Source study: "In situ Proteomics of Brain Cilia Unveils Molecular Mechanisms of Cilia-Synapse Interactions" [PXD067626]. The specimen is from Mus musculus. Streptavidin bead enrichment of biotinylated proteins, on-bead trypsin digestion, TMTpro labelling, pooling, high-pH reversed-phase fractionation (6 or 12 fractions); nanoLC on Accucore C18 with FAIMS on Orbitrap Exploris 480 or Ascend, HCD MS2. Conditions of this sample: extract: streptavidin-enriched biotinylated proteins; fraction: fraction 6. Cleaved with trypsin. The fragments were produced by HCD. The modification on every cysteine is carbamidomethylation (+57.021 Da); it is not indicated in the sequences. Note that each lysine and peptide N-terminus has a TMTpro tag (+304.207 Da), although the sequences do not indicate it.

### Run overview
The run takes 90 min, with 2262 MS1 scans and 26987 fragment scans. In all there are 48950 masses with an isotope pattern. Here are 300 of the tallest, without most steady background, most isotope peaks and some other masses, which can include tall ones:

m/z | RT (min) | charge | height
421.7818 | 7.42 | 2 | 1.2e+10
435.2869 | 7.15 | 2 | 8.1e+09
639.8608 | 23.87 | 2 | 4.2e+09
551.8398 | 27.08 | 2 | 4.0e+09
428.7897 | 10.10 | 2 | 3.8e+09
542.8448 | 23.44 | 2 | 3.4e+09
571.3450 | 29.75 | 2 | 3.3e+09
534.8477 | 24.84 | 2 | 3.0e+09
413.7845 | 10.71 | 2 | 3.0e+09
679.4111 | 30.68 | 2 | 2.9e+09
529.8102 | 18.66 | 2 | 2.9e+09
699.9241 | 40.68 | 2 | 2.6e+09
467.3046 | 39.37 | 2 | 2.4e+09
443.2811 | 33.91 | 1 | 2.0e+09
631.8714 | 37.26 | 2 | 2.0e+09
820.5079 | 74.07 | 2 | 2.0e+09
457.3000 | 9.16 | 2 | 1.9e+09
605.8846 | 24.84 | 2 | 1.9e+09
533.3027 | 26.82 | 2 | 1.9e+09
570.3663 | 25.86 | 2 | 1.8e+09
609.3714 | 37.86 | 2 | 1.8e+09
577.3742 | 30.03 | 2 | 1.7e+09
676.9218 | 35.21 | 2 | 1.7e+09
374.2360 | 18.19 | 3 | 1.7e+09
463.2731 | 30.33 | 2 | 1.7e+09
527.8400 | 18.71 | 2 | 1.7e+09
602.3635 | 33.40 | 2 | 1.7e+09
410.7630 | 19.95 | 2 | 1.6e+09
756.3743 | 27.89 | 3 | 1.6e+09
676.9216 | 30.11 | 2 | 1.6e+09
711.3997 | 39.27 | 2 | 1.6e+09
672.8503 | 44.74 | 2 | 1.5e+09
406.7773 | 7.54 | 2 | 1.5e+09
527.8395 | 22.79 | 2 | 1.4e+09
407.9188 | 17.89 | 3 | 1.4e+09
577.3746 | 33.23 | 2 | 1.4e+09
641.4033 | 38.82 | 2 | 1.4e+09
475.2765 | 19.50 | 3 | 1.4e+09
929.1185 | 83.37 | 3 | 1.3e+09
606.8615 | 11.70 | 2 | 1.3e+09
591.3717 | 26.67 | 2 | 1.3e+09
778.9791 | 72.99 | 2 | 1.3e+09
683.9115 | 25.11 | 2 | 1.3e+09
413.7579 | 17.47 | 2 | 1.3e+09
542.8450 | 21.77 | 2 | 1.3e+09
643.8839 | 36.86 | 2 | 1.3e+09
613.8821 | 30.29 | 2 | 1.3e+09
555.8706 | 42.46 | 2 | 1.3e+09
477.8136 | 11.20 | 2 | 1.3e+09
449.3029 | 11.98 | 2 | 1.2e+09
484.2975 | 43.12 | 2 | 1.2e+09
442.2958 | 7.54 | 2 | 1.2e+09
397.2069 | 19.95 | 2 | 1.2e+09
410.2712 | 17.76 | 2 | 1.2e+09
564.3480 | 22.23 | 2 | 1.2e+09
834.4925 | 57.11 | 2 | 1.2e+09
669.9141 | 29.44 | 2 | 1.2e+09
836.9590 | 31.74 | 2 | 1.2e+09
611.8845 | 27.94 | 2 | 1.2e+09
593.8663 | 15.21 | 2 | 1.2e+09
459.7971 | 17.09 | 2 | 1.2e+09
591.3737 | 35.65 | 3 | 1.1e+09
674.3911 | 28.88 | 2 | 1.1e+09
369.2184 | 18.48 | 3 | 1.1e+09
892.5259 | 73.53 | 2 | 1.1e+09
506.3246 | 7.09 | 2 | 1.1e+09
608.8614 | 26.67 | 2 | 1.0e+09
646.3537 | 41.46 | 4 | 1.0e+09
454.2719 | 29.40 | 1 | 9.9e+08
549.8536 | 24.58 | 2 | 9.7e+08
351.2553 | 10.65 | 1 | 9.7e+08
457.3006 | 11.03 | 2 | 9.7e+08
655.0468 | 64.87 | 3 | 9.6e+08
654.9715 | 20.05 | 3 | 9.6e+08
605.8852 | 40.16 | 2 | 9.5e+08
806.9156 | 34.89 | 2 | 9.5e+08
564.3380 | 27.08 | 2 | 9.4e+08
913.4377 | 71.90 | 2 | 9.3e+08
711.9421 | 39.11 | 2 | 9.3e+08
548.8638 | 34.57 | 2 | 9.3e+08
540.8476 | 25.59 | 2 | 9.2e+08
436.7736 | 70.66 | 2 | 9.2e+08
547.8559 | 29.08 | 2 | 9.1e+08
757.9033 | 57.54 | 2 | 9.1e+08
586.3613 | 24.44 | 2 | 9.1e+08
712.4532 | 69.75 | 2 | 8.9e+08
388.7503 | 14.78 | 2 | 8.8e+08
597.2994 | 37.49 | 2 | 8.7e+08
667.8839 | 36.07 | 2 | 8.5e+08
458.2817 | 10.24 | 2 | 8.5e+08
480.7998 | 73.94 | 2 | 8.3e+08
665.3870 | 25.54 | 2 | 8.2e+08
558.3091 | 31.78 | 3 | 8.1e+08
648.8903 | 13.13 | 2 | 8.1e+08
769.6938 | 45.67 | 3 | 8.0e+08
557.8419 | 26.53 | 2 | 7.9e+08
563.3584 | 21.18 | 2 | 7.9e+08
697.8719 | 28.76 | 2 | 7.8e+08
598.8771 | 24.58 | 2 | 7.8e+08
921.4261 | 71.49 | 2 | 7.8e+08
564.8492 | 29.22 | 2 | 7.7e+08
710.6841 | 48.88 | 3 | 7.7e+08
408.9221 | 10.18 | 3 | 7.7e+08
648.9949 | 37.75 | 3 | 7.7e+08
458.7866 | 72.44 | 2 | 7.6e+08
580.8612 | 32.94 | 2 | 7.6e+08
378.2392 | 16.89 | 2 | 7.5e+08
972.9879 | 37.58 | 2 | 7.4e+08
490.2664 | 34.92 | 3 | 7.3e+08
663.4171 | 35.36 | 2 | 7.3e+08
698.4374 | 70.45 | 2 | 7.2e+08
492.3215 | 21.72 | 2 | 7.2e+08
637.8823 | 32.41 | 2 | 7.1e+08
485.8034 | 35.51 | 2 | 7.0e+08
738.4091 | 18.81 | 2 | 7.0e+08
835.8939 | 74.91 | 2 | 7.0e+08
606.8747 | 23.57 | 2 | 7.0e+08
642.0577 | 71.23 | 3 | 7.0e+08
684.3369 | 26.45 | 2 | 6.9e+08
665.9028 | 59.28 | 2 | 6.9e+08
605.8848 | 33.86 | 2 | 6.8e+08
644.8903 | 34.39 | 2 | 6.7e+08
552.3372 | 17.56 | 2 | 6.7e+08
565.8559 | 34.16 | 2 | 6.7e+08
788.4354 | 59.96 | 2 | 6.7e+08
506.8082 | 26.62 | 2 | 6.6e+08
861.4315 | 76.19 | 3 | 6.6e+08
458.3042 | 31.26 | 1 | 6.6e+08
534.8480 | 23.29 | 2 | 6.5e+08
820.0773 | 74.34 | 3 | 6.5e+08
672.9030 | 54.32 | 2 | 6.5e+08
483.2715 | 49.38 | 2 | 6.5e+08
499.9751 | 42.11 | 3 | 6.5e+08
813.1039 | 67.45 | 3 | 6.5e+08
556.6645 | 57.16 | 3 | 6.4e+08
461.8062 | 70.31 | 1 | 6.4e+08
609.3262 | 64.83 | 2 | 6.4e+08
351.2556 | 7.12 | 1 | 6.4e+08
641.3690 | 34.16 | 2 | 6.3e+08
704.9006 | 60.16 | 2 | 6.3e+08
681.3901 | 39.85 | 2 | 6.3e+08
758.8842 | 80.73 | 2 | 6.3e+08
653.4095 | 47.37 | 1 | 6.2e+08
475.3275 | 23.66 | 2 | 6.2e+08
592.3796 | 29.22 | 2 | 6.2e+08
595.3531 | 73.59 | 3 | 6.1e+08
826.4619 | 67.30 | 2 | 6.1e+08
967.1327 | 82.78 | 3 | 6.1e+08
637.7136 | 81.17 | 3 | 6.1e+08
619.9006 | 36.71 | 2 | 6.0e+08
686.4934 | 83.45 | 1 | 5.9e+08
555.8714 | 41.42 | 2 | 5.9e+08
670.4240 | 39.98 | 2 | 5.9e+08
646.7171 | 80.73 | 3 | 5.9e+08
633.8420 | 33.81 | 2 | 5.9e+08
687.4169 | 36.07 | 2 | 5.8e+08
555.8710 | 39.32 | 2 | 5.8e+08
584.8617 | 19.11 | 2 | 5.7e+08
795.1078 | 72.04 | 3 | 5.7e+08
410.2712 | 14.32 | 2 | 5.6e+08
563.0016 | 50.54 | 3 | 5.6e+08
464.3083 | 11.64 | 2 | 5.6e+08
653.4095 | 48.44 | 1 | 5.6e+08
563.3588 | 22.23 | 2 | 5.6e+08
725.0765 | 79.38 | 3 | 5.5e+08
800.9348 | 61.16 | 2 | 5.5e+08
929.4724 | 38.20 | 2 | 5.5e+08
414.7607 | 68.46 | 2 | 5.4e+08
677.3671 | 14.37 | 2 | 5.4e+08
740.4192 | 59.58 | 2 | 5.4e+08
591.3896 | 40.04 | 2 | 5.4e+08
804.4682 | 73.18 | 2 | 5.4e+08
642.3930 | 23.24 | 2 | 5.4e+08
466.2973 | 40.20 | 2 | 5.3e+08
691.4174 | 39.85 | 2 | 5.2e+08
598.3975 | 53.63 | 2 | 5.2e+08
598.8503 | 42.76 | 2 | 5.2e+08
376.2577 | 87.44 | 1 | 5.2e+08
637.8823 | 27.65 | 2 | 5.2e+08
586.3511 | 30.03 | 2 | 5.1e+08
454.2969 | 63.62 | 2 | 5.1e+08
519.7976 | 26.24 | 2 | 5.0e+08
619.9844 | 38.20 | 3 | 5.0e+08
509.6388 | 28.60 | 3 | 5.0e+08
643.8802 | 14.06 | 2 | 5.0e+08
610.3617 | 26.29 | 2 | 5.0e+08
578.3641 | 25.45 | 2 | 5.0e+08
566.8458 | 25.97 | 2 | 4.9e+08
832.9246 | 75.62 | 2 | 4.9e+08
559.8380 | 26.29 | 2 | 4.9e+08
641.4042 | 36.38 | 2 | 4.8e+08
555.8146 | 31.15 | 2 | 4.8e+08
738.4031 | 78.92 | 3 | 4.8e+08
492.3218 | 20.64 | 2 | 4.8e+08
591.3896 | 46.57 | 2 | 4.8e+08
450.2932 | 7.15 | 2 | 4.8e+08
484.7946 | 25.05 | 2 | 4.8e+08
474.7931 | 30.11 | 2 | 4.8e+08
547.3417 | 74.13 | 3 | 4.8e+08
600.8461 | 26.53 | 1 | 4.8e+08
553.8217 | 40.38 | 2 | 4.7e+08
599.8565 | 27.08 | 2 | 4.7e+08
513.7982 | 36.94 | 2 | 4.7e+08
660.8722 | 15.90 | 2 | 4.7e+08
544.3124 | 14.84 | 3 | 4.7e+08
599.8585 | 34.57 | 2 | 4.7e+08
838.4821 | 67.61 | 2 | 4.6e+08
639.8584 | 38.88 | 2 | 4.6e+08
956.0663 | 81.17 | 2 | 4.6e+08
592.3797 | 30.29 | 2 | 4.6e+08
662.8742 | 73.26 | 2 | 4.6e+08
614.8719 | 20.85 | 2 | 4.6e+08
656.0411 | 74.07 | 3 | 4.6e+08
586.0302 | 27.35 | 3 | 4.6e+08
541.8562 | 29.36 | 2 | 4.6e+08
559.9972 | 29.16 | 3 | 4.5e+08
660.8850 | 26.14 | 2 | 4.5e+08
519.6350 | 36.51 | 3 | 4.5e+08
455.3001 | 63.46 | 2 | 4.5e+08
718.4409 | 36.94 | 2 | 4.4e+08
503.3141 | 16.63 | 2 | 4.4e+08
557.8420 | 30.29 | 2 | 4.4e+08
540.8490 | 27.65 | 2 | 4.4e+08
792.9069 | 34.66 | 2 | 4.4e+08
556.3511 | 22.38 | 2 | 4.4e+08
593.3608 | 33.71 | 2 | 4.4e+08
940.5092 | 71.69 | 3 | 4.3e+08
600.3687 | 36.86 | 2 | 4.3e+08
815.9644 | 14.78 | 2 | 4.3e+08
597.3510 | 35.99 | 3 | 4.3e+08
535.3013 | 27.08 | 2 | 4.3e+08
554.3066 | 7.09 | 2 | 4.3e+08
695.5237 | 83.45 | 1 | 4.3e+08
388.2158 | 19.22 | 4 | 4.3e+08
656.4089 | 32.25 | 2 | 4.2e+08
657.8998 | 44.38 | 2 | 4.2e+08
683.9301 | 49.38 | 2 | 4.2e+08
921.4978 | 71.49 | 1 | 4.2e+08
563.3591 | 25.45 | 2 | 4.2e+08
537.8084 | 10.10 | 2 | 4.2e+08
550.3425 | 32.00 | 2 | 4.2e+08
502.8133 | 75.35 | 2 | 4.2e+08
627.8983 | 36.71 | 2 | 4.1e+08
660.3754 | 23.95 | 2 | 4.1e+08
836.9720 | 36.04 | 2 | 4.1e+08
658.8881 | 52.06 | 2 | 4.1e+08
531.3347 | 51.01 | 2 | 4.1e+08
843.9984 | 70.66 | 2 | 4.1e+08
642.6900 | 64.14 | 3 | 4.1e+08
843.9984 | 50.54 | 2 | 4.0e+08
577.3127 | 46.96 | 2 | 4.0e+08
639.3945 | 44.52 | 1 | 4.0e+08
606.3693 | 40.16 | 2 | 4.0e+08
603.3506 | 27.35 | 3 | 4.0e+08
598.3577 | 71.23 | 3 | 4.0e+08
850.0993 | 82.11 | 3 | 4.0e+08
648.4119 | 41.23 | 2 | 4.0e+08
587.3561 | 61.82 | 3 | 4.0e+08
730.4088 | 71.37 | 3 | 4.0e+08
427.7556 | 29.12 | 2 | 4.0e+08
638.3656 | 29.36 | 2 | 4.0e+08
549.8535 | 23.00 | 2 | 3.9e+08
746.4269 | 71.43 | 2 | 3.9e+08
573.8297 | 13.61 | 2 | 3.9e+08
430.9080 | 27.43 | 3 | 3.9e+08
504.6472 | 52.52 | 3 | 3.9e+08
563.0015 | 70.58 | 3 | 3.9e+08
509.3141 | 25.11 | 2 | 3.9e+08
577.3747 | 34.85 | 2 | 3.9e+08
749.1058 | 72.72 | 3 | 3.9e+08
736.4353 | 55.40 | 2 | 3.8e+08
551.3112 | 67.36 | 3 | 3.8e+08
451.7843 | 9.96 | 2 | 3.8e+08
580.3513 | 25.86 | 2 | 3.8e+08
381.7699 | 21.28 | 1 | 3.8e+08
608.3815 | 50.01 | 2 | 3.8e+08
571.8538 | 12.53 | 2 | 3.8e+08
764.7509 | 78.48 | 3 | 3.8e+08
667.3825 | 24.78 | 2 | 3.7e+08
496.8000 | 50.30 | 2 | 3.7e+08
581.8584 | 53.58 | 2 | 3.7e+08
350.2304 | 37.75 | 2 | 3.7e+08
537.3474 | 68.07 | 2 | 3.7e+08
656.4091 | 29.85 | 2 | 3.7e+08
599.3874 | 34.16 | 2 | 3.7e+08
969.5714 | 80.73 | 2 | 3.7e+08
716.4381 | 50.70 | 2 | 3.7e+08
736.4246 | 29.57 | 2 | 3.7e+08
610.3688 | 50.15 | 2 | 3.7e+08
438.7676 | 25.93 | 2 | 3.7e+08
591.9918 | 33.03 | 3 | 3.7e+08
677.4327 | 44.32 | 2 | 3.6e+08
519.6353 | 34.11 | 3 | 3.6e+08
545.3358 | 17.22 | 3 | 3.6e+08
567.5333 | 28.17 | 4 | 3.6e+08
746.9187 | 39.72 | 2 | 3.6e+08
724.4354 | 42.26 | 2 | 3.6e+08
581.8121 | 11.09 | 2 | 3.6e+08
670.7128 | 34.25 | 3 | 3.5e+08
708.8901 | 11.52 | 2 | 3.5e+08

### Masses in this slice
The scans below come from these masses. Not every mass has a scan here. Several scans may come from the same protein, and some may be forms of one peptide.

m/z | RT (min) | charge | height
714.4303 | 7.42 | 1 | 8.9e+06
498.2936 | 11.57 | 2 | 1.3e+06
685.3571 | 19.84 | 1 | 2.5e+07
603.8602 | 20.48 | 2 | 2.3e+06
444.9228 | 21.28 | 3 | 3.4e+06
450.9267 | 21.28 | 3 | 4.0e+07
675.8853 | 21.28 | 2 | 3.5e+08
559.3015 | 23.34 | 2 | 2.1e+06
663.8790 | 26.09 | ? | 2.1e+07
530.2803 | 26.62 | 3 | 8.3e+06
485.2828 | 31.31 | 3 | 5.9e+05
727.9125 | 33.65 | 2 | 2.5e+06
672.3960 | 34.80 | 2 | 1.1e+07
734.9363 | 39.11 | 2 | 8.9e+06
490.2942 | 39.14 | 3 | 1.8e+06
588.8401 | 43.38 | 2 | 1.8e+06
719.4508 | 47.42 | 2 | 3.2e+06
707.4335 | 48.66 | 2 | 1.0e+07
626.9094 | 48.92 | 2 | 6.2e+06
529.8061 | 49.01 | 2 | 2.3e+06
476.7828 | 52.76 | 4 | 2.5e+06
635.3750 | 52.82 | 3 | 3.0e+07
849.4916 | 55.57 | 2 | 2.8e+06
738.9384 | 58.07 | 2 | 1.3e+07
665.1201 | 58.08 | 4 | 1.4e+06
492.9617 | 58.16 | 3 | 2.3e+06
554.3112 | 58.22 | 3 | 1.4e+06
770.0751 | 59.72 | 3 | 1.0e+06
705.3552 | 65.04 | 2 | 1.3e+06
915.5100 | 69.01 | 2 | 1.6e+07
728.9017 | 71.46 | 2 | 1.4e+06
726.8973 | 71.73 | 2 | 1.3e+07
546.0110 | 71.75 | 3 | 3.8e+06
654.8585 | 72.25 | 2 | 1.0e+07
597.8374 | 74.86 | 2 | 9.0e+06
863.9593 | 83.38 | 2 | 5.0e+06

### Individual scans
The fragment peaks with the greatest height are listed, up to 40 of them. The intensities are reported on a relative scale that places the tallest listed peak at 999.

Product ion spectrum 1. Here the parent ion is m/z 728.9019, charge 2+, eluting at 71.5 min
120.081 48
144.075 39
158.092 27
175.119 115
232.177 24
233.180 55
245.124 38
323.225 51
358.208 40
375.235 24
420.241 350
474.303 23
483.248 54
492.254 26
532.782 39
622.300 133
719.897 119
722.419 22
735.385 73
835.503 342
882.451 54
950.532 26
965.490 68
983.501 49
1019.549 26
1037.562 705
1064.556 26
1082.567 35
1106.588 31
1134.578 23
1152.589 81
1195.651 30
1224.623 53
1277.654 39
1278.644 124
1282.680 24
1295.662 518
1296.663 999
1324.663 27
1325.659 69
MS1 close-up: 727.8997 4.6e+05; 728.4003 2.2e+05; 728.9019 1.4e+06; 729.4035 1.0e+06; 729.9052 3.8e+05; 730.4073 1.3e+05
Candidates, best first: {"N(deam)SDLFTVLSR": "high, 99%"}
Source protein: Protein furry homolog (Fry, E9Q8I9)
What each peak is:
120.081	immonium F
158.092	y1-NH3
175.119	y1
245.124	y2-NH3
358.208	y3-NH3
375.235	y3
420.241	b1
474.303	y4
622.300	b3
719.897	parent-H2O^2
722.419	y6
735.385	b4
835.503	y7
882.451	b5
950.532	y8
965.490	b6-H2O
983.501	b6
1019.549	y9-H2O
1037.562	y9
1064.556	b7-H2O
1082.567	b7
1195.651	b8
1282.680	b9

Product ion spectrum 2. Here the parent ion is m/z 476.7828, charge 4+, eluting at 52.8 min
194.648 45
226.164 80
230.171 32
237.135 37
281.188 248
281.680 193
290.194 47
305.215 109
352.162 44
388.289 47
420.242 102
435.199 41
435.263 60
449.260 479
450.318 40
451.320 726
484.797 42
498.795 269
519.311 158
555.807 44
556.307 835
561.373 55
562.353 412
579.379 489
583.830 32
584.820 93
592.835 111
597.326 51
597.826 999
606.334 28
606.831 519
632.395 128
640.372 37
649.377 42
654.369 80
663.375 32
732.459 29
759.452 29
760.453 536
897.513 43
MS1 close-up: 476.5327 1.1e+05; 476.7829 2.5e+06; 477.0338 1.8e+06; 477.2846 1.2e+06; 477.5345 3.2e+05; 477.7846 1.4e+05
Candidates, best first: {"DVLQHVDTIQK": "high, 99%"}
Source protein: Monoglyceride lipase (Mgll, O35678)
What each peak is:
226.164	y1^2
237.135	int. HV
281.680	y2-NH3^2
290.194	y2^2
305.215	whole tag
352.162	int. HVD
420.242	b1
449.260	b5^2
451.320	y1
498.795	b6^2
519.311	b2
556.307	b7^2
561.373	y2-H2O
562.353	y2-NH3
579.379	y2
597.826	b8-H2O^2
606.831	b8^2
632.395	b3
654.369	b9-H2O^2
663.375	b9^2
732.459	a4
760.453	b4
897.513	b5

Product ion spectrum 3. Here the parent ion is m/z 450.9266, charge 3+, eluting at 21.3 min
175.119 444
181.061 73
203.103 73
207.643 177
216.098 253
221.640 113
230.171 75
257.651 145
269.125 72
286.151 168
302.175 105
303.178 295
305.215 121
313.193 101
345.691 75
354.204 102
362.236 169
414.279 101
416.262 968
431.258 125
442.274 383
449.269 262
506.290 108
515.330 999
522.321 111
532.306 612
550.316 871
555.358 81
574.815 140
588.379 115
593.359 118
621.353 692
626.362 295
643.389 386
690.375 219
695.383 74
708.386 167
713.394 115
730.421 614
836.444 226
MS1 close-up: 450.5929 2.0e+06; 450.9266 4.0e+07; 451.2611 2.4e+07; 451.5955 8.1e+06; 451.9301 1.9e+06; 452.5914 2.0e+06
Candidates, best first: {"GSTASQVLQR": "high, 99%"}
Source protein: Solute carrier family 25 member 3 (Slc25a3, Q8VEM8)
What each peak is:
175.119	y1
216.098	int. SQ
286.151	y2-NH3
303.178	y2
305.215	whole tag
362.236	b1
416.262	y3
431.258	b2-H2O
449.269	b2
515.330	y4
522.321	a3
532.306	b3-H2O
550.316	b3
593.359	a4
621.353	b4
626.362	y5-NH3
643.389	y5
690.375	b5-H2O
708.386	b5
713.394	y6-NH3
730.421	y6
836.444	b6

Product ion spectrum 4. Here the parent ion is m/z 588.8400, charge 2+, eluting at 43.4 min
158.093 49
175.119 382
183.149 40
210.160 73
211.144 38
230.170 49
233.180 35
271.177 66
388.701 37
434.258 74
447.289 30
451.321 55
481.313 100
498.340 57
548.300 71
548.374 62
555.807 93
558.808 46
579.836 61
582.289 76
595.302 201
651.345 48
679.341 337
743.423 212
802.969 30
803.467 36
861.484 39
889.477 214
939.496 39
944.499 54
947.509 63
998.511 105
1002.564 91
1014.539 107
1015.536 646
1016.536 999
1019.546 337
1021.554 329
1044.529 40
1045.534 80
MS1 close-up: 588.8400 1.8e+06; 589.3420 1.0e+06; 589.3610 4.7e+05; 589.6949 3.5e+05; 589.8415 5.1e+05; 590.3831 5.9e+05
Candidates, best first: {"EGGMPLLR": "high, 99%"}
Source protein: Protein zer-1 homolog (Zer1, Q80ZJ6)
What each peak is:
158.093	y1-NH3
175.119	y1
271.177	y2-NH3
434.258	b1
481.313	y4-NH3
498.340	y4
548.300	b3
579.836	parent-H2O^2
651.345	a4
679.341	b4
743.423	y7
861.484	a6
889.477	b6
1002.564	b7

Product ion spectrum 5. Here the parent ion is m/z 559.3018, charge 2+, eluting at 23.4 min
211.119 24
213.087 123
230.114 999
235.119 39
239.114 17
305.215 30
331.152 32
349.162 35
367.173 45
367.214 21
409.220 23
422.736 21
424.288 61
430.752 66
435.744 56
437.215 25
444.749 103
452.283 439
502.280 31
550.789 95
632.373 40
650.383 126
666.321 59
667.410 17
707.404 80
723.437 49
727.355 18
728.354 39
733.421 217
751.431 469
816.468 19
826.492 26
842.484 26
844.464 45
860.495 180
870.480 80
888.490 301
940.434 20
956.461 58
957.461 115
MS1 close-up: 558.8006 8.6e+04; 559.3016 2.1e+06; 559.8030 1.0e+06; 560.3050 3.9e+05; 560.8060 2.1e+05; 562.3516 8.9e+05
Candidates, best first: {"FPTTHPN": "fairly high, 90%"}
Source protein: Protein furry homolog (Fry, E9Q8I9)
What each peak is:
211.119	int. TH-CO
213.087	y2-NH3
230.114	y2
235.119	int. HP
239.114	int. TH
305.215	whole tag
349.162	y3-H2O
367.173	y3
424.288	a1
435.744	b5-H2O^2
437.215	int. PTTH
444.749	b5^2
452.283	b1
550.789	parent-NH3^2
632.373	b3-H2O
650.383	b3
666.321	y6
723.437	a4
733.421	b4-H2O
751.431	b4
860.495	a5
870.480	b5-H2O
888.490	b5

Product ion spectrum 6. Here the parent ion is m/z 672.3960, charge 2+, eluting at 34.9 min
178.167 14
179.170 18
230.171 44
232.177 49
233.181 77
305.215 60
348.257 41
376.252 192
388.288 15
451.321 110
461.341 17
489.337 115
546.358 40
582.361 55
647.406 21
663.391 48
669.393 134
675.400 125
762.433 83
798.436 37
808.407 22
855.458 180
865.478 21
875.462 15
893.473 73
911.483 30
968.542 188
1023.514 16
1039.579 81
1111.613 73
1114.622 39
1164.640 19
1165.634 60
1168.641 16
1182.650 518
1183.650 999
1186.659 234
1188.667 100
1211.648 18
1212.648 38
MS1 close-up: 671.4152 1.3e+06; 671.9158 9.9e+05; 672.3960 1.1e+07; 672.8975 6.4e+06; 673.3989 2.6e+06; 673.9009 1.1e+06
Candidates, best first: {"ALGESMK": "high, 99%"}
Source protein: Importin-4 (Ipo4, Q8VI75)
What each peak is:
305.215	whole tag
348.257	a1
376.252	b1
451.321	y1
461.341	a2
489.337	b2
546.358	b3
582.361	y2
647.406	a4
663.391	parent-H2O^2
669.393	y3
675.400	b4
762.433	b5
798.436	y4
855.458	y5
865.478	a6
875.462	b6-H2O
893.473	b6
968.542	y6

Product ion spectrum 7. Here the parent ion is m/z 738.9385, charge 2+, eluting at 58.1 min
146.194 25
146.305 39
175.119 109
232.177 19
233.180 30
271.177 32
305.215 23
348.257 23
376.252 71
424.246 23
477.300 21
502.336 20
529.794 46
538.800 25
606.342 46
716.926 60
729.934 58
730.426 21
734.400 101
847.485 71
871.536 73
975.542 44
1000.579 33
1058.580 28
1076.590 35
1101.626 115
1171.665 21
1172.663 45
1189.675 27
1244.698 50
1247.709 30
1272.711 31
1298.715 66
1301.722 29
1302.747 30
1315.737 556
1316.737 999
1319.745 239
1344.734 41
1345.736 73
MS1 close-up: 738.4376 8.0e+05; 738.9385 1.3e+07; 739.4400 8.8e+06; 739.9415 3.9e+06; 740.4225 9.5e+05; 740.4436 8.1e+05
Candidates, best first: {"ATEQLQTILR": "high, 99%"}
Source protein: Importin-4 (Ipo4, Q8VI75)
What each peak is:
175.119	y1
271.177	y2-NH3
305.215	whole tag
348.257	a1
376.252	b1
477.300	b2
502.336	y4
606.342	b3
729.934	parent-H2O^2
730.426	parent-NH3^2
734.400	b4
847.485	b5
871.536	y7
975.542	b6
1000.579	y8
1058.580	b7-H2O
1076.590	b7
1101.626	y9
1171.665	b8-H2O
1189.675	b8

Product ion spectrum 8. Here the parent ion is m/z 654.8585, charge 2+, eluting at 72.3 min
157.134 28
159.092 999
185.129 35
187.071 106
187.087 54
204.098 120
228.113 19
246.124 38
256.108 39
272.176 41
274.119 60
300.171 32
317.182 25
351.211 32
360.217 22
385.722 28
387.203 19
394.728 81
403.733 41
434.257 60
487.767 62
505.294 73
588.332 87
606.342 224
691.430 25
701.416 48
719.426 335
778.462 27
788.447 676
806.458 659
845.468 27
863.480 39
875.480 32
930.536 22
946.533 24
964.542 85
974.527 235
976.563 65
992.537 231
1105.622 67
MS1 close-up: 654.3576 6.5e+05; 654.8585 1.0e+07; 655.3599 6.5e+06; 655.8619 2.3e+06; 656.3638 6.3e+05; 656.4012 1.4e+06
Candidates, best first: {"EATLSWLAN": "high, 99%"}
Source protein: Protein furry homolog (Fry, E9Q8I9)
What each peak is:
157.134	int. LA-CO
159.092	immonium W
185.129	int. LA
187.071	y2-NH3
204.098	y2
246.124	int. SW-CO
256.108	int. SW-H2O
272.176	int. WL-CO
274.119	int. SW
300.171	int. WL
317.182	y3
387.203	int. LSW
434.257	b1
505.294	b2
588.332	b3-H2O
606.342	b3
691.430	a4
701.416	b4-H2O
719.426	b4
778.462	a5
788.447	b5-H2O
806.458	b5
964.542	a6
974.527	b6-H2O
992.537	b6
1105.622	b7

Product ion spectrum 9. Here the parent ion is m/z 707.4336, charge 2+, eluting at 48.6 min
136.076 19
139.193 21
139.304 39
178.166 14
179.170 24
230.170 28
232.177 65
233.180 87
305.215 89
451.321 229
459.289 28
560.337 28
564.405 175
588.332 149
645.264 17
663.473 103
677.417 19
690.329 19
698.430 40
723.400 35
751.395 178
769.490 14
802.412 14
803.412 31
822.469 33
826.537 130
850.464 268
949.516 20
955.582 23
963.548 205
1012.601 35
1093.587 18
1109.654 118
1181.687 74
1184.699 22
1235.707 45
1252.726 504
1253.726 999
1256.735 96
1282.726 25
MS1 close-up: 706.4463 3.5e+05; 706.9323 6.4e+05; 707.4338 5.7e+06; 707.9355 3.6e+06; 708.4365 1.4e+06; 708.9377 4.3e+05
Candidates, best first: {"PGEYVLK": "fairly high, 85%", "PGEYVIK": "very low, 10%"}
Mass alone cannot separate the I and L versions.
Source protein: Protein furry homolog (Fry, E9Q8I9)
What each peak is under the best match:
136.076	immonium Y
305.215	whole tag
451.321	y1
459.289	b2
560.337	a3
564.405	y2
588.332	b3
663.473	y3
698.430	parent-H2O^2
723.400	a4
751.395	b4
822.469	a5
826.537	y4
850.464	b5
955.582	y5
963.548	b6
1012.601	y6

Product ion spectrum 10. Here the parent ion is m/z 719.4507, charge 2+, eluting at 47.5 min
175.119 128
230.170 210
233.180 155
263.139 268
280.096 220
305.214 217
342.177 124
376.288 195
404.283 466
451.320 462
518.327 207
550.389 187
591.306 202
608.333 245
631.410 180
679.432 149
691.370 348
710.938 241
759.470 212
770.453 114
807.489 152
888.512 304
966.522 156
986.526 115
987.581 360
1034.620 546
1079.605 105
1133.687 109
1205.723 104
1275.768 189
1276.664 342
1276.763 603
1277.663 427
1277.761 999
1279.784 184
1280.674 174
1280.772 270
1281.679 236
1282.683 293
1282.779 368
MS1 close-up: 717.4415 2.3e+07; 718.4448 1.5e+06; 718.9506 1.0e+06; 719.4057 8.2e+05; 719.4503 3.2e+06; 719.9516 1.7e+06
Candidates, best first: {"VNLQEVK": "high, 99%"}
Source protein: WD repeat-containing protein 11 (Wdr11, Q8K1X1)
What each peak is:
305.214	whole tag
376.288	a1
404.283	b1
451.320	y1
518.327	b2
550.389	y2
631.410	b3
679.432	y3
710.938	parent-NH3^2
759.470	b4
807.489	y4
888.512	b5
987.581	b6
1034.620	y6

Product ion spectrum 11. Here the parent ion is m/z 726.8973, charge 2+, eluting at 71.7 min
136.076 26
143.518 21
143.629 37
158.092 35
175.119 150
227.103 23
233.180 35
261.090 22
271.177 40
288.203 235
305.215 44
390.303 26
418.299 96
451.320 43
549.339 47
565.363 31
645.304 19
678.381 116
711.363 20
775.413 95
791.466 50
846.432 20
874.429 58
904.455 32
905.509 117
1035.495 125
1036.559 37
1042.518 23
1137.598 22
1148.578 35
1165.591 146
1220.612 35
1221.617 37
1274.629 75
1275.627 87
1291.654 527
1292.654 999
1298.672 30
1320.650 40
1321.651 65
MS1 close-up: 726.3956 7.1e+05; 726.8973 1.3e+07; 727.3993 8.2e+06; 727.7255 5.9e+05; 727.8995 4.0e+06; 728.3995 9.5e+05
Candidates, best first: {"LMELNMEIR": "high, 99%"}
Source protein: Protein furry homolog (Fry, E9Q8I9)
What each peak is:
158.092	y1-NH3
175.119	y1
271.177	y2-NH3
288.203	y2
305.215	whole tag
390.303	a1
418.299	b1
549.339	b2
645.304	y5-NH3
678.381	b3
775.413	y6
791.466	b4
904.455	y7
905.509	b5
1035.495	y8
1137.598	a7
1165.591	b7

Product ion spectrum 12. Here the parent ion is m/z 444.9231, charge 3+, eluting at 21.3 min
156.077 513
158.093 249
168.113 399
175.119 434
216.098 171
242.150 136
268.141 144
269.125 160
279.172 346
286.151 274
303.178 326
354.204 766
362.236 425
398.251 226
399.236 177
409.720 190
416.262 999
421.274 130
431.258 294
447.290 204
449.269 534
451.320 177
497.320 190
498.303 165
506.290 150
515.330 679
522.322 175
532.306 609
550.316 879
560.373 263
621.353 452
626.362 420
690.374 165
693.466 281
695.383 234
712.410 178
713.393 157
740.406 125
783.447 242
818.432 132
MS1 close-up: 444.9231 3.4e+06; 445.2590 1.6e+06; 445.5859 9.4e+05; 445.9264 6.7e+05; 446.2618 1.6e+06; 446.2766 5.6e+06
Against scan 3, this peptide measures about 18.01 Da lighter. The peaks in common include scan 3's b1, b2, b3, b4, y1, y2, y3 and y4. Moved by the same mass: that scan's b5 to 690.374, b6 to 818.432, y6 to 712.410.
Candidates, best first: {"GSTAS(-h2o)QVLQR": "fairly high, 90%"}
Source protein: Solute carrier family 25 member 3 (Slc25a3, Q8VEM8)
What each peak is:
158.093	y1-NH3
175.119	y1
242.150	int. LQ
269.125	int. AS(-h2o)Q
286.151	y2-NH3
303.178	y2
362.236	b1
398.251	y3-H2O
399.236	y3-NH3
416.262	y3
421.274	a2
431.258	b2-H2O
449.269	b2
497.320	y4-H2O
498.303	y4-NH3
515.330	y4
522.322	a3
532.306	b3-H2O
550.316	b3
621.353	b4
626.362	y5-NH3
690.374	b5
695.383	y6-NH3
712.410	y6
783.447	y7
818.432	b6

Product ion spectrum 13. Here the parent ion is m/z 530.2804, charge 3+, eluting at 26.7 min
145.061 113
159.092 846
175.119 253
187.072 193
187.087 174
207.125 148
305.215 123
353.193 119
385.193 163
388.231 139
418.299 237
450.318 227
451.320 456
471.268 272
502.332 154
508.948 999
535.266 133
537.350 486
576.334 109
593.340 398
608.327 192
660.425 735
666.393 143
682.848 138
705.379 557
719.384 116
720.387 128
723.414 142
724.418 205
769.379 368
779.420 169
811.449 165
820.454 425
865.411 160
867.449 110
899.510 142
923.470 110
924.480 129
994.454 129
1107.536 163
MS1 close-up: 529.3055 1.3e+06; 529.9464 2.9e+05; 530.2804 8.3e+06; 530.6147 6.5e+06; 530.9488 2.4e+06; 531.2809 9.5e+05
Candidates, best first: {"LLECPHM(ox)NVR": "high, 99%"}
Source protein: Importin-4 (Ipo4, Q8VI75)
What each peak is:
175.119	y1
305.215	whole tag
353.193	y6-CH4SO^2
385.193	y6^2
388.231	y3
418.299	b1
471.268	y4-CH4SO
508.948	parent-CH4SO^3
535.266	y4
608.327	y5-CH4SO
660.425	b3
705.379	y6-CH4SO
769.379	y6
820.454	b4
865.411	y7-CH4SO
994.454	y8-CH4SO
1107.536	y9-CH4SO

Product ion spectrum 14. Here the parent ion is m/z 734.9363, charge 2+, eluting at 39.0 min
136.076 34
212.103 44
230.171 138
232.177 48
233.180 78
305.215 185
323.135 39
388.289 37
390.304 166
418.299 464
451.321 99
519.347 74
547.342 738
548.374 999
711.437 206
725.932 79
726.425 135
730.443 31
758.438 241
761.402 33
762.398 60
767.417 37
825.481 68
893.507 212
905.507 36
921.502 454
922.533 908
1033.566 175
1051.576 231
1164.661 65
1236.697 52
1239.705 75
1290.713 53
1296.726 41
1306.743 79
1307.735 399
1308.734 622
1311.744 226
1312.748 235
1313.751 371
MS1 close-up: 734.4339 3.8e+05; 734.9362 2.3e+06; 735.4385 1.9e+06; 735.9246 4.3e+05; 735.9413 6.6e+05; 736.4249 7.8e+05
Candidates, best first: {"IEPNYPK": "high, 99%"}
Source protein: Coronin-2B (Coro2b, Q8BH44)
What each peak is:
136.076	immonium Y
212.103	int. PN
305.215	whole tag
390.304	a1
418.299	b1
451.321	y1
519.347	a2
547.342	b2
548.374	y2
711.437	y3
725.932	parent-H2O^2
726.425	parent-NH3^2
730.443	a4
758.438	b4
825.481	y4
893.507	a5
905.507	y5-NH3
921.502	b5
922.533	y5
1033.566	y6-H2O
1051.576	y6

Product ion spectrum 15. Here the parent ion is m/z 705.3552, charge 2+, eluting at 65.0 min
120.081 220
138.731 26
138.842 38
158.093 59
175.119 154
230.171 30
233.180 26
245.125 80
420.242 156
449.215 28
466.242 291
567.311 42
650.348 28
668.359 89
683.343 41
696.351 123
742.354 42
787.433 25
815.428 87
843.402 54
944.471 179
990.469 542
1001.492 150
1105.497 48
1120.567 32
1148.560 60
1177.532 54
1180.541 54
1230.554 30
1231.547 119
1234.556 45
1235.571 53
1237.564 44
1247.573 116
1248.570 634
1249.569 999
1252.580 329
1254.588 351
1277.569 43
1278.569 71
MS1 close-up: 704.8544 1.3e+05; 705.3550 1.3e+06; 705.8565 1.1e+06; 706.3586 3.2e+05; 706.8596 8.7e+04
Candidates, best first: {"DFTFEGFSR": "high, 99%"}
Source protein: Protein zer-1 homolog (Zer1, Q80ZJ6)
What each peak is:
120.081	immonium F
158.093	y1-NH3
175.119	y1
245.125	y2-NH3
420.242	b1
449.215	y4-NH3
466.242	y4
567.311	b2
650.348	b3-H2O
668.359	b3
696.351	parent-H2O^2
742.354	y6
787.433	a4
815.428	b4
843.402	y7
944.471	b5
990.469	y8
1001.492	b6
1120.567	a7
1148.560	b7

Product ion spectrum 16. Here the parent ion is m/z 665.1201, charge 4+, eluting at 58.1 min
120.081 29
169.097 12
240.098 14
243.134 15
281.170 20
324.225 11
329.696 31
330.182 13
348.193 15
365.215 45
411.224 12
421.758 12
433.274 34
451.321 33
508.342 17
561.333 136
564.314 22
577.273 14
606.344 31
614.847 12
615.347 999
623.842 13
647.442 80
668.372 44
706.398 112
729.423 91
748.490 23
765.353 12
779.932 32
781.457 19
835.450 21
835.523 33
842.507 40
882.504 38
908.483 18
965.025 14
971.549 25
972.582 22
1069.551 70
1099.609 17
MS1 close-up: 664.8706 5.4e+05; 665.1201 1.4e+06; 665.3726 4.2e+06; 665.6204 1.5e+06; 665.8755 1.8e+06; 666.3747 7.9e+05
Candidates, best first: {"QQPALEQFPEAAAHSTPVK": "high, 99%"}
Source protein: Band 4.1-like protein 3 (Epb41l3, Q9WV92)
What each peak is:
120.081	immonium F
324.225	y3^2
411.224	int. PALE
433.274	b1
451.321	y1
561.333	b2
577.273	int. PEAAAH
647.442	y3
706.398	y11^2
729.423	b4
748.490	y4
779.932	y12^2
835.450	y13-NH3^2
835.523	y5
842.507	b5
908.483	y14^2
965.025	y15^2
971.549	b6
972.582	y6
1099.609	b7

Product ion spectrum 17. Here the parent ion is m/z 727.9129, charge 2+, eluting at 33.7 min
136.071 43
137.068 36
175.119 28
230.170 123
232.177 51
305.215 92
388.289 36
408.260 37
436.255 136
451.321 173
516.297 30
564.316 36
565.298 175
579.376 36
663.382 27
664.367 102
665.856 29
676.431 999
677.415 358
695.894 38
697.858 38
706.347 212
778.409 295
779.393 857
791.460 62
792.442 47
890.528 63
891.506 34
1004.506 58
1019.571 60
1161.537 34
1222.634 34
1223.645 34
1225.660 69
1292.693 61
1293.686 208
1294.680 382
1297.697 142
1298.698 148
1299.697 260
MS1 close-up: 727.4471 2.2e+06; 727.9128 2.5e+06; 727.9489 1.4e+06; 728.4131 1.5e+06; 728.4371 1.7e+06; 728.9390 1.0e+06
Candidates, best first: {"MQ(deam)VDPQK": "high, 99%"}
Source protein: Solute carrier family 25 member 3 (Slc25a3, Q8VEM8)
What each peak is:
305.215	whole tag
408.260	a1
436.255	b1
451.321	y1
565.298	b2
579.376	y2
664.367	b3
676.431	y3
779.393	b4
791.460	y4
890.528	y5
1004.506	b6
1019.571	y6

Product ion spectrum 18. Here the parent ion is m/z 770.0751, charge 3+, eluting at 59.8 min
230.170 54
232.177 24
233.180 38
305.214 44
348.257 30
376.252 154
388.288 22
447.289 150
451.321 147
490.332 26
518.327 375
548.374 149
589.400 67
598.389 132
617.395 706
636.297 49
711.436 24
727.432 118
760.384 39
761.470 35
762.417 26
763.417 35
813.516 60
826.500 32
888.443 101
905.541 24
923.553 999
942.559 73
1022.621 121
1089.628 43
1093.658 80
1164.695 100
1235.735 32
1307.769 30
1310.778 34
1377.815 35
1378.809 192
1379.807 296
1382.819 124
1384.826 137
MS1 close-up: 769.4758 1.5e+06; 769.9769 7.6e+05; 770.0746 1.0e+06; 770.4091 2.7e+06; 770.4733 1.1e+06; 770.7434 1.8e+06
Candidates, best first: {"YYEQPDNGVLNYPK": "fairly high, 90%"}
Source protein: Sodium/potassium-transporting ATPase subunit beta-2 (Atp1b2, P14231)
What each peak is:
305.214	whole tag
451.321	y1
548.374	y2
711.436	y3
760.384	b3
888.443	b4

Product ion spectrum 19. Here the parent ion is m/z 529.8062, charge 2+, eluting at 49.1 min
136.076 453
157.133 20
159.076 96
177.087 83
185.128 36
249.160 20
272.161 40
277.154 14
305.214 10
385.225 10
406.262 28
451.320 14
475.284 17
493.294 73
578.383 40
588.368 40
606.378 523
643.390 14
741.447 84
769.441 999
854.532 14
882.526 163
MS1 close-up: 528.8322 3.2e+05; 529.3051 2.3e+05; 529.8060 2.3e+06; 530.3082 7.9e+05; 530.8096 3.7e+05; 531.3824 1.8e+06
Candidates, best first: {"TSLYLAS": "high, 98%"}
Source protein: Solute carrier family 25 member 3 (Slc25a3, Q8VEM8)
What each peak is:
136.076	immonium Y
157.133	int. LA-CO
159.076	y2-H2O
177.087	y2
185.128	int. LA
249.160	int. LY-CO
272.161	y3-H2O
277.154	int. LY
305.214	whole tag
406.262	b1
475.284	b2-H2O
493.294	b2
578.383	a3
588.368	b3-H2O
606.378	b3
741.447	a4
769.441	b4
854.532	a5
882.526	b5

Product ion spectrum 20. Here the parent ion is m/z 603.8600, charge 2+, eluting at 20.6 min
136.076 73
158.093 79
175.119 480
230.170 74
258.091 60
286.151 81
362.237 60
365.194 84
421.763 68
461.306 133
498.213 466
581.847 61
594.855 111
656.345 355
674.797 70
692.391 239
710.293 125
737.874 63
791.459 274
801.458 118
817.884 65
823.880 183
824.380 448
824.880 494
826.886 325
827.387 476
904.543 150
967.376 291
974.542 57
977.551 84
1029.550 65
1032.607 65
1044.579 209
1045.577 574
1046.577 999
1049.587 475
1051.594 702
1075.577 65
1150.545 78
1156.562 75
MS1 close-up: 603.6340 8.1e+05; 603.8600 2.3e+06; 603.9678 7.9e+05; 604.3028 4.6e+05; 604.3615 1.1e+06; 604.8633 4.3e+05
Candidates, best first: {"TASQVLQR": "high, 99%"}
Source protein: Solute carrier family 25 member 3 (Slc25a3, Q8VEM8)
What each peak is:
158.093	y1-NH3
175.119	y1
286.151	y2-NH3
594.855	parent-H2O^2
692.391	b4
791.459	b5
801.458	y7
904.543	b6
1032.607	b7

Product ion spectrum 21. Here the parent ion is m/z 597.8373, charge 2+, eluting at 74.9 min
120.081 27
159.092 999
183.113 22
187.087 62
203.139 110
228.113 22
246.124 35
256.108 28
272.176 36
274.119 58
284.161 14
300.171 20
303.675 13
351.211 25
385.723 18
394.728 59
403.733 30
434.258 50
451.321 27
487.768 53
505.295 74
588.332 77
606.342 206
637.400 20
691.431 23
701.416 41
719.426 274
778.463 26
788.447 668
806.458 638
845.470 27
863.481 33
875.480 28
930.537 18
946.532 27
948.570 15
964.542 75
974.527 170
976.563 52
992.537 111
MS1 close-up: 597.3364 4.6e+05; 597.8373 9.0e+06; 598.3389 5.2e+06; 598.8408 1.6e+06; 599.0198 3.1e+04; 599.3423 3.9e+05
Compared with scan 8, this peptide measures about 114.04 Da lighter. The peaks in common include scan 8's b1, b2, b3, b4, b5 and b6. Shifted by that mass: scan 8's y3 to 203.139 (y2 here).
Candidates, best first: {"EATLSWLA": "high, 99%"}
Source protein: Protein furry homolog (Fry, E9Q8I9)
What each peak is:
159.092	immonium W
203.139	y2
246.124	int. SW-CO
256.108	int. SW-H2O
272.176	int. WL-CO
274.119	int. SW
300.171	int. WL
434.258	b1
505.295	b2
588.332	b3-H2O
606.342	b3
691.431	a4
701.416	b4-H2O
719.426	b4
778.463	a5
788.447	b5-H2O
806.458	b5
964.542	a6
974.527	b6-H2O
992.537	b6

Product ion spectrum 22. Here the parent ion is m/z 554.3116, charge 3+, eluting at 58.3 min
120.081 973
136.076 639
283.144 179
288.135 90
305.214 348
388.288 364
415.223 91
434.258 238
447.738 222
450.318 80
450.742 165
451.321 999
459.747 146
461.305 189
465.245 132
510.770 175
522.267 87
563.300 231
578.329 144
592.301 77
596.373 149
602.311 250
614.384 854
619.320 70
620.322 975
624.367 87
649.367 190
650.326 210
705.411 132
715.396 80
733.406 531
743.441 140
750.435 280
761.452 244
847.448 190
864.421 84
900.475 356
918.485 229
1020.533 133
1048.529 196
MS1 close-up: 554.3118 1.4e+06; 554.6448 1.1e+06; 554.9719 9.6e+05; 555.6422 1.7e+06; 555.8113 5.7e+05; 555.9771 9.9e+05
Candidates, best first: no peptide assigned

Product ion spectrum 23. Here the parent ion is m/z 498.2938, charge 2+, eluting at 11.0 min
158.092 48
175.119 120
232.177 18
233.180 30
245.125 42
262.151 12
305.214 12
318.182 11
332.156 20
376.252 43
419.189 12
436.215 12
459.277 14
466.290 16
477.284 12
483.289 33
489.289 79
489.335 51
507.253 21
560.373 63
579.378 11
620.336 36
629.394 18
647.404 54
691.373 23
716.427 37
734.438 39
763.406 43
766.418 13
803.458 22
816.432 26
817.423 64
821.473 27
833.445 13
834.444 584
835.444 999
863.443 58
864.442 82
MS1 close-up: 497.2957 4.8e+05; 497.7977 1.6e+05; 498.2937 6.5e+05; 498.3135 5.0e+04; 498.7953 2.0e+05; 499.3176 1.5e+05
Candidates, best first: {"ALASSSR": "high, 99%"}
Source protein: Protein furry homolog (Fry, E9Q8I9)
What each peak is:
158.092	y1-NH3
175.119	y1
245.125	y2-NH3
262.151	y2
305.214	whole tag
332.156	y3-NH3
376.252	b1
419.189	y4-NH3
436.215	y4
489.289	parent-H2O^2
489.335	b2
507.253	y5
560.373	b3
620.336	y6
629.394	b4-H2O
647.404	b4
716.427	b5-H2O
734.438	b5
803.458	b6-H2O
821.473	b6

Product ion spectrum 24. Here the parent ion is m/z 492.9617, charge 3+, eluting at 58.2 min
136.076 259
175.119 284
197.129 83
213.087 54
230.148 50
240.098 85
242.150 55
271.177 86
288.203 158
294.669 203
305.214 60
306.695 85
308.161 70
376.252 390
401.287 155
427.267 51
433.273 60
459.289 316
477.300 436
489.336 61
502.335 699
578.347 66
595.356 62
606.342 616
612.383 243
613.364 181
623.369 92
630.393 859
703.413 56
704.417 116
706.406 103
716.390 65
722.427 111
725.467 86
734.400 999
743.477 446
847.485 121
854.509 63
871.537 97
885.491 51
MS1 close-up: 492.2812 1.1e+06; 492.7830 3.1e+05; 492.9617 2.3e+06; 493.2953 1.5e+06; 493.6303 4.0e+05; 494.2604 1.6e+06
The same neutral mass as scan 7, at another charge and at about the same time. Recurring here: that scan's b1, b2, b3, b4, b5, y1, y4 and y7.
Candidates, best first: {"ATEQLQTILR": "high, 99%"}
Source protein: Importin-4 (Ipo4, Q8VI75)
What each peak is:
175.119	y1
242.150	int. QL
271.177	y2-NH3
288.203	y2
305.214	whole tag
306.695	y5-H2O^2
376.252	b1
401.287	y3
427.267	y7-H2O^2
459.289	b2-H2O
477.300	b2
502.335	y4
578.347	a3
606.342	b3
612.383	y5-H2O
613.364	y5-NH3
630.393	y5
706.406	a4
716.390	b4-H2O
725.467	y6-H2O
734.400	b4
743.477	y6
847.485	b5
854.509	y7-NH3
871.537	y7

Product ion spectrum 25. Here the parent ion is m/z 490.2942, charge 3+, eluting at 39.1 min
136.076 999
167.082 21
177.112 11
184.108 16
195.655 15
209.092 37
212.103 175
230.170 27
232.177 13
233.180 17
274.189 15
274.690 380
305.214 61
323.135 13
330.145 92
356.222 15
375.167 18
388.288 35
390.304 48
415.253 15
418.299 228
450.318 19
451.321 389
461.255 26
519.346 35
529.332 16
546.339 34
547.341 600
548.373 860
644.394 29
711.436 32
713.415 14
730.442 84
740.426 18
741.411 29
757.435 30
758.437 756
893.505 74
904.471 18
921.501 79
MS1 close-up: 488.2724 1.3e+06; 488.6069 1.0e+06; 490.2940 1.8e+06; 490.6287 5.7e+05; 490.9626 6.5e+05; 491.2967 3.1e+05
The same neutral mass as scan 14, at another charge and at about the same time. Shared peaks include that scan's b1, b2, b4, b5, y1, y2 and y3.
Candidates, best first: {"IEPNYPK": "high, 99%"}
Source protein: Coronin-2B (Coro2b, Q8BH44)
What each peak is:
136.076	immonium Y
184.108	int. PN-CO
212.103	int. PN
274.690	y2^2
305.214	whole tag
356.222	y3^2
375.167	int. PNY
390.304	a1
418.299	b1
451.321	y1
519.346	a2
529.332	b2-H2O
547.341	b2
548.373	y2
644.394	b3
711.436	y3
730.442	a4
740.426	b4-H2O
741.411	b4-NH3
758.437	b4
893.505	a5
904.471	b5-NH3
921.501	b5

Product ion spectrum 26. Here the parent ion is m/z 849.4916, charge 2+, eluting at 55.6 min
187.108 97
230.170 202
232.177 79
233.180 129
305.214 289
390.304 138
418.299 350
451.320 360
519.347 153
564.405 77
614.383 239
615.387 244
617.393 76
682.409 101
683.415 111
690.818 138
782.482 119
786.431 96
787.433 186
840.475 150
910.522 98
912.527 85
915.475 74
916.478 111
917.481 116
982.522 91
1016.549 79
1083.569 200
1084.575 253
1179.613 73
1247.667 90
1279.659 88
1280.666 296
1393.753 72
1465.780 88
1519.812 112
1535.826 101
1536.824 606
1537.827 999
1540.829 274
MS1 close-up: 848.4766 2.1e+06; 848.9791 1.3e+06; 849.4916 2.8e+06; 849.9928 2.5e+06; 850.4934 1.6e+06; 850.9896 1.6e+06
Candidates, best first: {"IAQVCLEEK": "high, 98%"}
Source protein: Protein furry homolog (Fry, E9Q8I9)
What each peak is:
305.214	whole tag
390.304	a1
418.299	b1
451.320	y1
617.393	b3
982.522	y5
1247.667	b8

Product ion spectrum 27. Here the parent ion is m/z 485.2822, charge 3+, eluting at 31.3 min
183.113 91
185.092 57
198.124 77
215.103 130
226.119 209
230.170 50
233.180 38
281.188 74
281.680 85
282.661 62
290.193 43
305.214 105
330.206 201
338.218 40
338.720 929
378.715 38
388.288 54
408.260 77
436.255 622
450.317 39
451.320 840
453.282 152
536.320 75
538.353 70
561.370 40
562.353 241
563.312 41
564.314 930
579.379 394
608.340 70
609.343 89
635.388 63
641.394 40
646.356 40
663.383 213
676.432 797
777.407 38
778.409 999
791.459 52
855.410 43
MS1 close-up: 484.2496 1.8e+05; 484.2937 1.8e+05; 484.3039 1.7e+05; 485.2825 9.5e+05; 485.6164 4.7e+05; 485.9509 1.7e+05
Against scan 17, this peptide measures about 0.99 Da lighter. The peaks in common include that scan's b1, y1, y2, y3 and y4. Moved by the same mass: that scan's b2 to 564.314, b3 to 663.383, b4 to 778.409.
Candidates, best first: {"MQVDPQK": "high, 99%"}
Source protein: Solute carrier family 25 member 3 (Slc25a3, Q8VEM8)
What each peak is:
198.124	int. PQ-CO
215.103	int. VD
226.119	int. PQ
281.680	y2-NH3^2
290.193	y2^2
305.214	whole tag
330.206	y3-NH3^2
338.720	y3^2
408.260	a1
436.255	b1
451.320	y1
536.320	a2
561.370	y2-H2O
562.353	y2-NH3
564.314	b2
579.379	y2
635.388	a3
646.356	b3-NH3
663.383	b3
676.432	y3
778.409	b4
791.459	y4

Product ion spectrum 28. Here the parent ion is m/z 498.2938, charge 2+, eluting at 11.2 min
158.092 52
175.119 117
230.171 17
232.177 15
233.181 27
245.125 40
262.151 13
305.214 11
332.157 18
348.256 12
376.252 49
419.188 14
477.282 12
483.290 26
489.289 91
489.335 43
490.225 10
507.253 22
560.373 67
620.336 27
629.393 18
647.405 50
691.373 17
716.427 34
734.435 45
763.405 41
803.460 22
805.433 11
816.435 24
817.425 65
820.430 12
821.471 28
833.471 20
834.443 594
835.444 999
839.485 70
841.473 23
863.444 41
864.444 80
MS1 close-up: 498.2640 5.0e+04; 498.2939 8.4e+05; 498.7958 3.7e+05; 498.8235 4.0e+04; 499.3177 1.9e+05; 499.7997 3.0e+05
The same precursor as scan 23 and at about the same time. The peaks in common include scan 23's b3, b4, b5, b6, y1, y2, y5 and y6.
Candidates, best first: {"ALASSSR": "high, 99%"}
Source protein: Protein furry homolog (Fry, E9Q8I9)
What each peak is:
158.092	y1-NH3
175.119	y1
245.125	y2-NH3
262.151	y2
305.214	whole tag
332.157	y3-NH3
348.256	a1
376.252	b1
419.188	y4-NH3
489.289	parent-H2O^2
489.335	b2
490.225	y5-NH3
507.253	y5
560.373	b3
620.336	y6
629.393	b4-H2O
647.405	b4
716.427	b5-H2O
734.435	b5
803.460	b6-H2O
821.471	b6

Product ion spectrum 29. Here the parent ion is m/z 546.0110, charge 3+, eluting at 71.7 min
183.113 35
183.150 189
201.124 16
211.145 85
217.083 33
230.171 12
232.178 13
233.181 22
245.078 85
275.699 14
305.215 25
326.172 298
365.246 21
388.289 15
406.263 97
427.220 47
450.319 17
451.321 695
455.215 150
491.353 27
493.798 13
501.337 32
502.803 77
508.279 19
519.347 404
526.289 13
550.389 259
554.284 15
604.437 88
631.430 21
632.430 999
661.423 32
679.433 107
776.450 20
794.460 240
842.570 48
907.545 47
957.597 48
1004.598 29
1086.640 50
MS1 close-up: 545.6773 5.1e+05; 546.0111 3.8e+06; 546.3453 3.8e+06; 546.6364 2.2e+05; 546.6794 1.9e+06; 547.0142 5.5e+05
Candidates, best first: {"TLIPLDEVK": "high, 99%"}
Source protein: Importin-4 (Ipo4, Q8VI75)
What each peak is:
183.150	int. IP-CO
211.145	int. IP
217.083	int. DE-CO
245.078	int. DE
275.699	y2^2
305.215	whole tag
326.172	int. PLD
406.263	b1
451.321	y1
455.215	int. PLDE
491.353	a2
493.798	y6-H2O^2
501.337	b2-H2O
502.803	y6^2
519.347	b2
550.389	y2
554.284	int. PLDEV
604.437	a3
632.430	b3
661.423	y3-H2O
679.433	y3
776.450	y4-H2O
794.460	y4
842.570	b5
907.545	y5
957.597	b6
1004.598	y6
1086.640	b7

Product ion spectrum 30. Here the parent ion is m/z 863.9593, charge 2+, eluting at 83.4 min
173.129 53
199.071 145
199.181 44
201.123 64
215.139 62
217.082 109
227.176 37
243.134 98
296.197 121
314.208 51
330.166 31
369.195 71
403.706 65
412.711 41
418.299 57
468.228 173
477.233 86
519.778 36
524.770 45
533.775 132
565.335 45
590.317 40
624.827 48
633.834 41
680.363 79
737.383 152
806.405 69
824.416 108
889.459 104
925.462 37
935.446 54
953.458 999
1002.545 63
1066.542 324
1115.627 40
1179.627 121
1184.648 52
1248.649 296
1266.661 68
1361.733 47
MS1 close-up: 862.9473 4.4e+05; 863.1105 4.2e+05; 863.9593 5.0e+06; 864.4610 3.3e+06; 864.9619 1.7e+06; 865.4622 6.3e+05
Candidates, best first: {"LM(ox)DGSEILSLLES": "high, 99%"}
Source protein: Band 4.1-like protein 3 (Epb41l3, Q9WV92)
What each peak is:
173.129	int. LS-CO
199.181	int. IL-CO
201.123	int. LS
215.139	int. EI-CO
217.082	y2-H2O
227.176	int. IL
243.134	int. EI
296.197	int. ILS-H2O
314.208	int. ILS
330.166	y3-H2O
418.299	b1
565.335	b2
680.363	b3
737.383	b4
806.405	b5-H2O
824.416	b5
889.459	b6-CH4SO
925.462	a6
935.446	b6-H2O
953.458	b6
1002.545	b7-CH4SO
1066.542	b7
1115.627	b8-CH4SO
1179.627	b8
1248.649	b9-H2O
1266.661	b9
1361.733	b10-H2O

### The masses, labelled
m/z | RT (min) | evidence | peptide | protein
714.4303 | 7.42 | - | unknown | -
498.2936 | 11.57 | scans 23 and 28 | ALASSSR | Fry
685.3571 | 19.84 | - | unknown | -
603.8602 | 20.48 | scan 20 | TASQVLQR | Slc25a3
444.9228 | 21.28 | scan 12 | GSTAS(-h2o)QVLQR | Slc25a3
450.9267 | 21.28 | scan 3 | GSTASQVLQR | Slc25a3
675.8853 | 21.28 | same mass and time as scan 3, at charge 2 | GSTASQVLQR | Slc25a3
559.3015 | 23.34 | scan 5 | FPTTHPN | Fry
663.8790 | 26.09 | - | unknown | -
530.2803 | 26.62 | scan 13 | LLECPHM(ox)NVR | Ipo4
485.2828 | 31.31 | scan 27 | MQVDPQK | Slc25a3
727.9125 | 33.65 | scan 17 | MQ(deam)VDPQK | Slc25a3
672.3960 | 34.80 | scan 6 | ALGESMK | Ipo4
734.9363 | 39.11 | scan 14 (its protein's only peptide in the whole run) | IEPNYPK | Coro2b (rests on one peptide)
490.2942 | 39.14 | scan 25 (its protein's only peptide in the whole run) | IEPNYPK | Coro2b (rests on one peptide)
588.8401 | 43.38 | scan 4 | EGGMPLLR | Zer1
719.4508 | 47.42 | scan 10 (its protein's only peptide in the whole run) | VNLQEVK | Wdr11 (rests on one peptide)
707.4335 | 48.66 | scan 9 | PGEYVLK | Fry
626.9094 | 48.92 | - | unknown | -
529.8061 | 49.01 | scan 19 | TSLYLAS | Slc25a3
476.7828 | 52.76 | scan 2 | DVLQHVDTIQK | Mgll
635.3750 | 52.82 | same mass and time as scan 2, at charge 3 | DVLQHVDTIQK | Mgll
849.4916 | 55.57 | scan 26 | IAQVCLEEK | Fry
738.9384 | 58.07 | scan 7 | ATEQLQTILR | Ipo4
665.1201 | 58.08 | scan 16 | QQPALEQFPEAAAHSTPVK | Epb41l3
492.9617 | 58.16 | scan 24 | ATEQLQTILR | Ipo4
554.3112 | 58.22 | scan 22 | unknown | -
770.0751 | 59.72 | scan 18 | YYEQPDNGVLNYPK | Atp1b2
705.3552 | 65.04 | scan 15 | DFTFEGFSR | Zer1
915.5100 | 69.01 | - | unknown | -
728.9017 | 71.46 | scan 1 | N(deam)SDLFTVLSR | Fry
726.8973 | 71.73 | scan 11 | LMELNMEIR | Fry
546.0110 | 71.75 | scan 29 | TLIPLDEVK | Ipo4
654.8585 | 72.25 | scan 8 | EATLSWLAN | Fry
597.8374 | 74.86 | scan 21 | EATLSWLA | Fry
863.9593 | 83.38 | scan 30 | LM(ox)DGSEILSLLES | Epb41l3

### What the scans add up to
- Scans 1, 5, 8, 9, 11, 21, 23, 26 and 28: 8 peptides of Protein furry homolog (Fry, E9Q8I9). These scans cover residues 62-68, 1345-1351, 1858-1864, 1928-1937, 2178-2186, 2798-2806 and 2986-2994 of its 3020 residues.
- Scans 3, 12, 17, 19, 20 and 27: 4 peptides of Solute carrier family 25 member 3 (Slc25a3, Q8VEM8). These scans cover residues 88-94, 157-163 and 291-300 of its 357 residues.
- Scans 4 and 15: 2 peptides of Protein zer-1 homolog (Zer1, Q80ZJ6). These scans cover residues 168-176 and 737-744 of its 779 residues.
- Scans 6, 7, 13, 24 and 29: 4 peptides of Importin-4 (Ipo4, Q8VI75). These scans cover residues 24-33, 212-220, 554-560 and 706-715 of its 1082 residues.
- Scans 16 and 30: 2 peptides of Band 4.1-like protein 3 (Epb41l3, Q9WV92). These scans cover residues 49-67 and 631-643 of its 929 residues.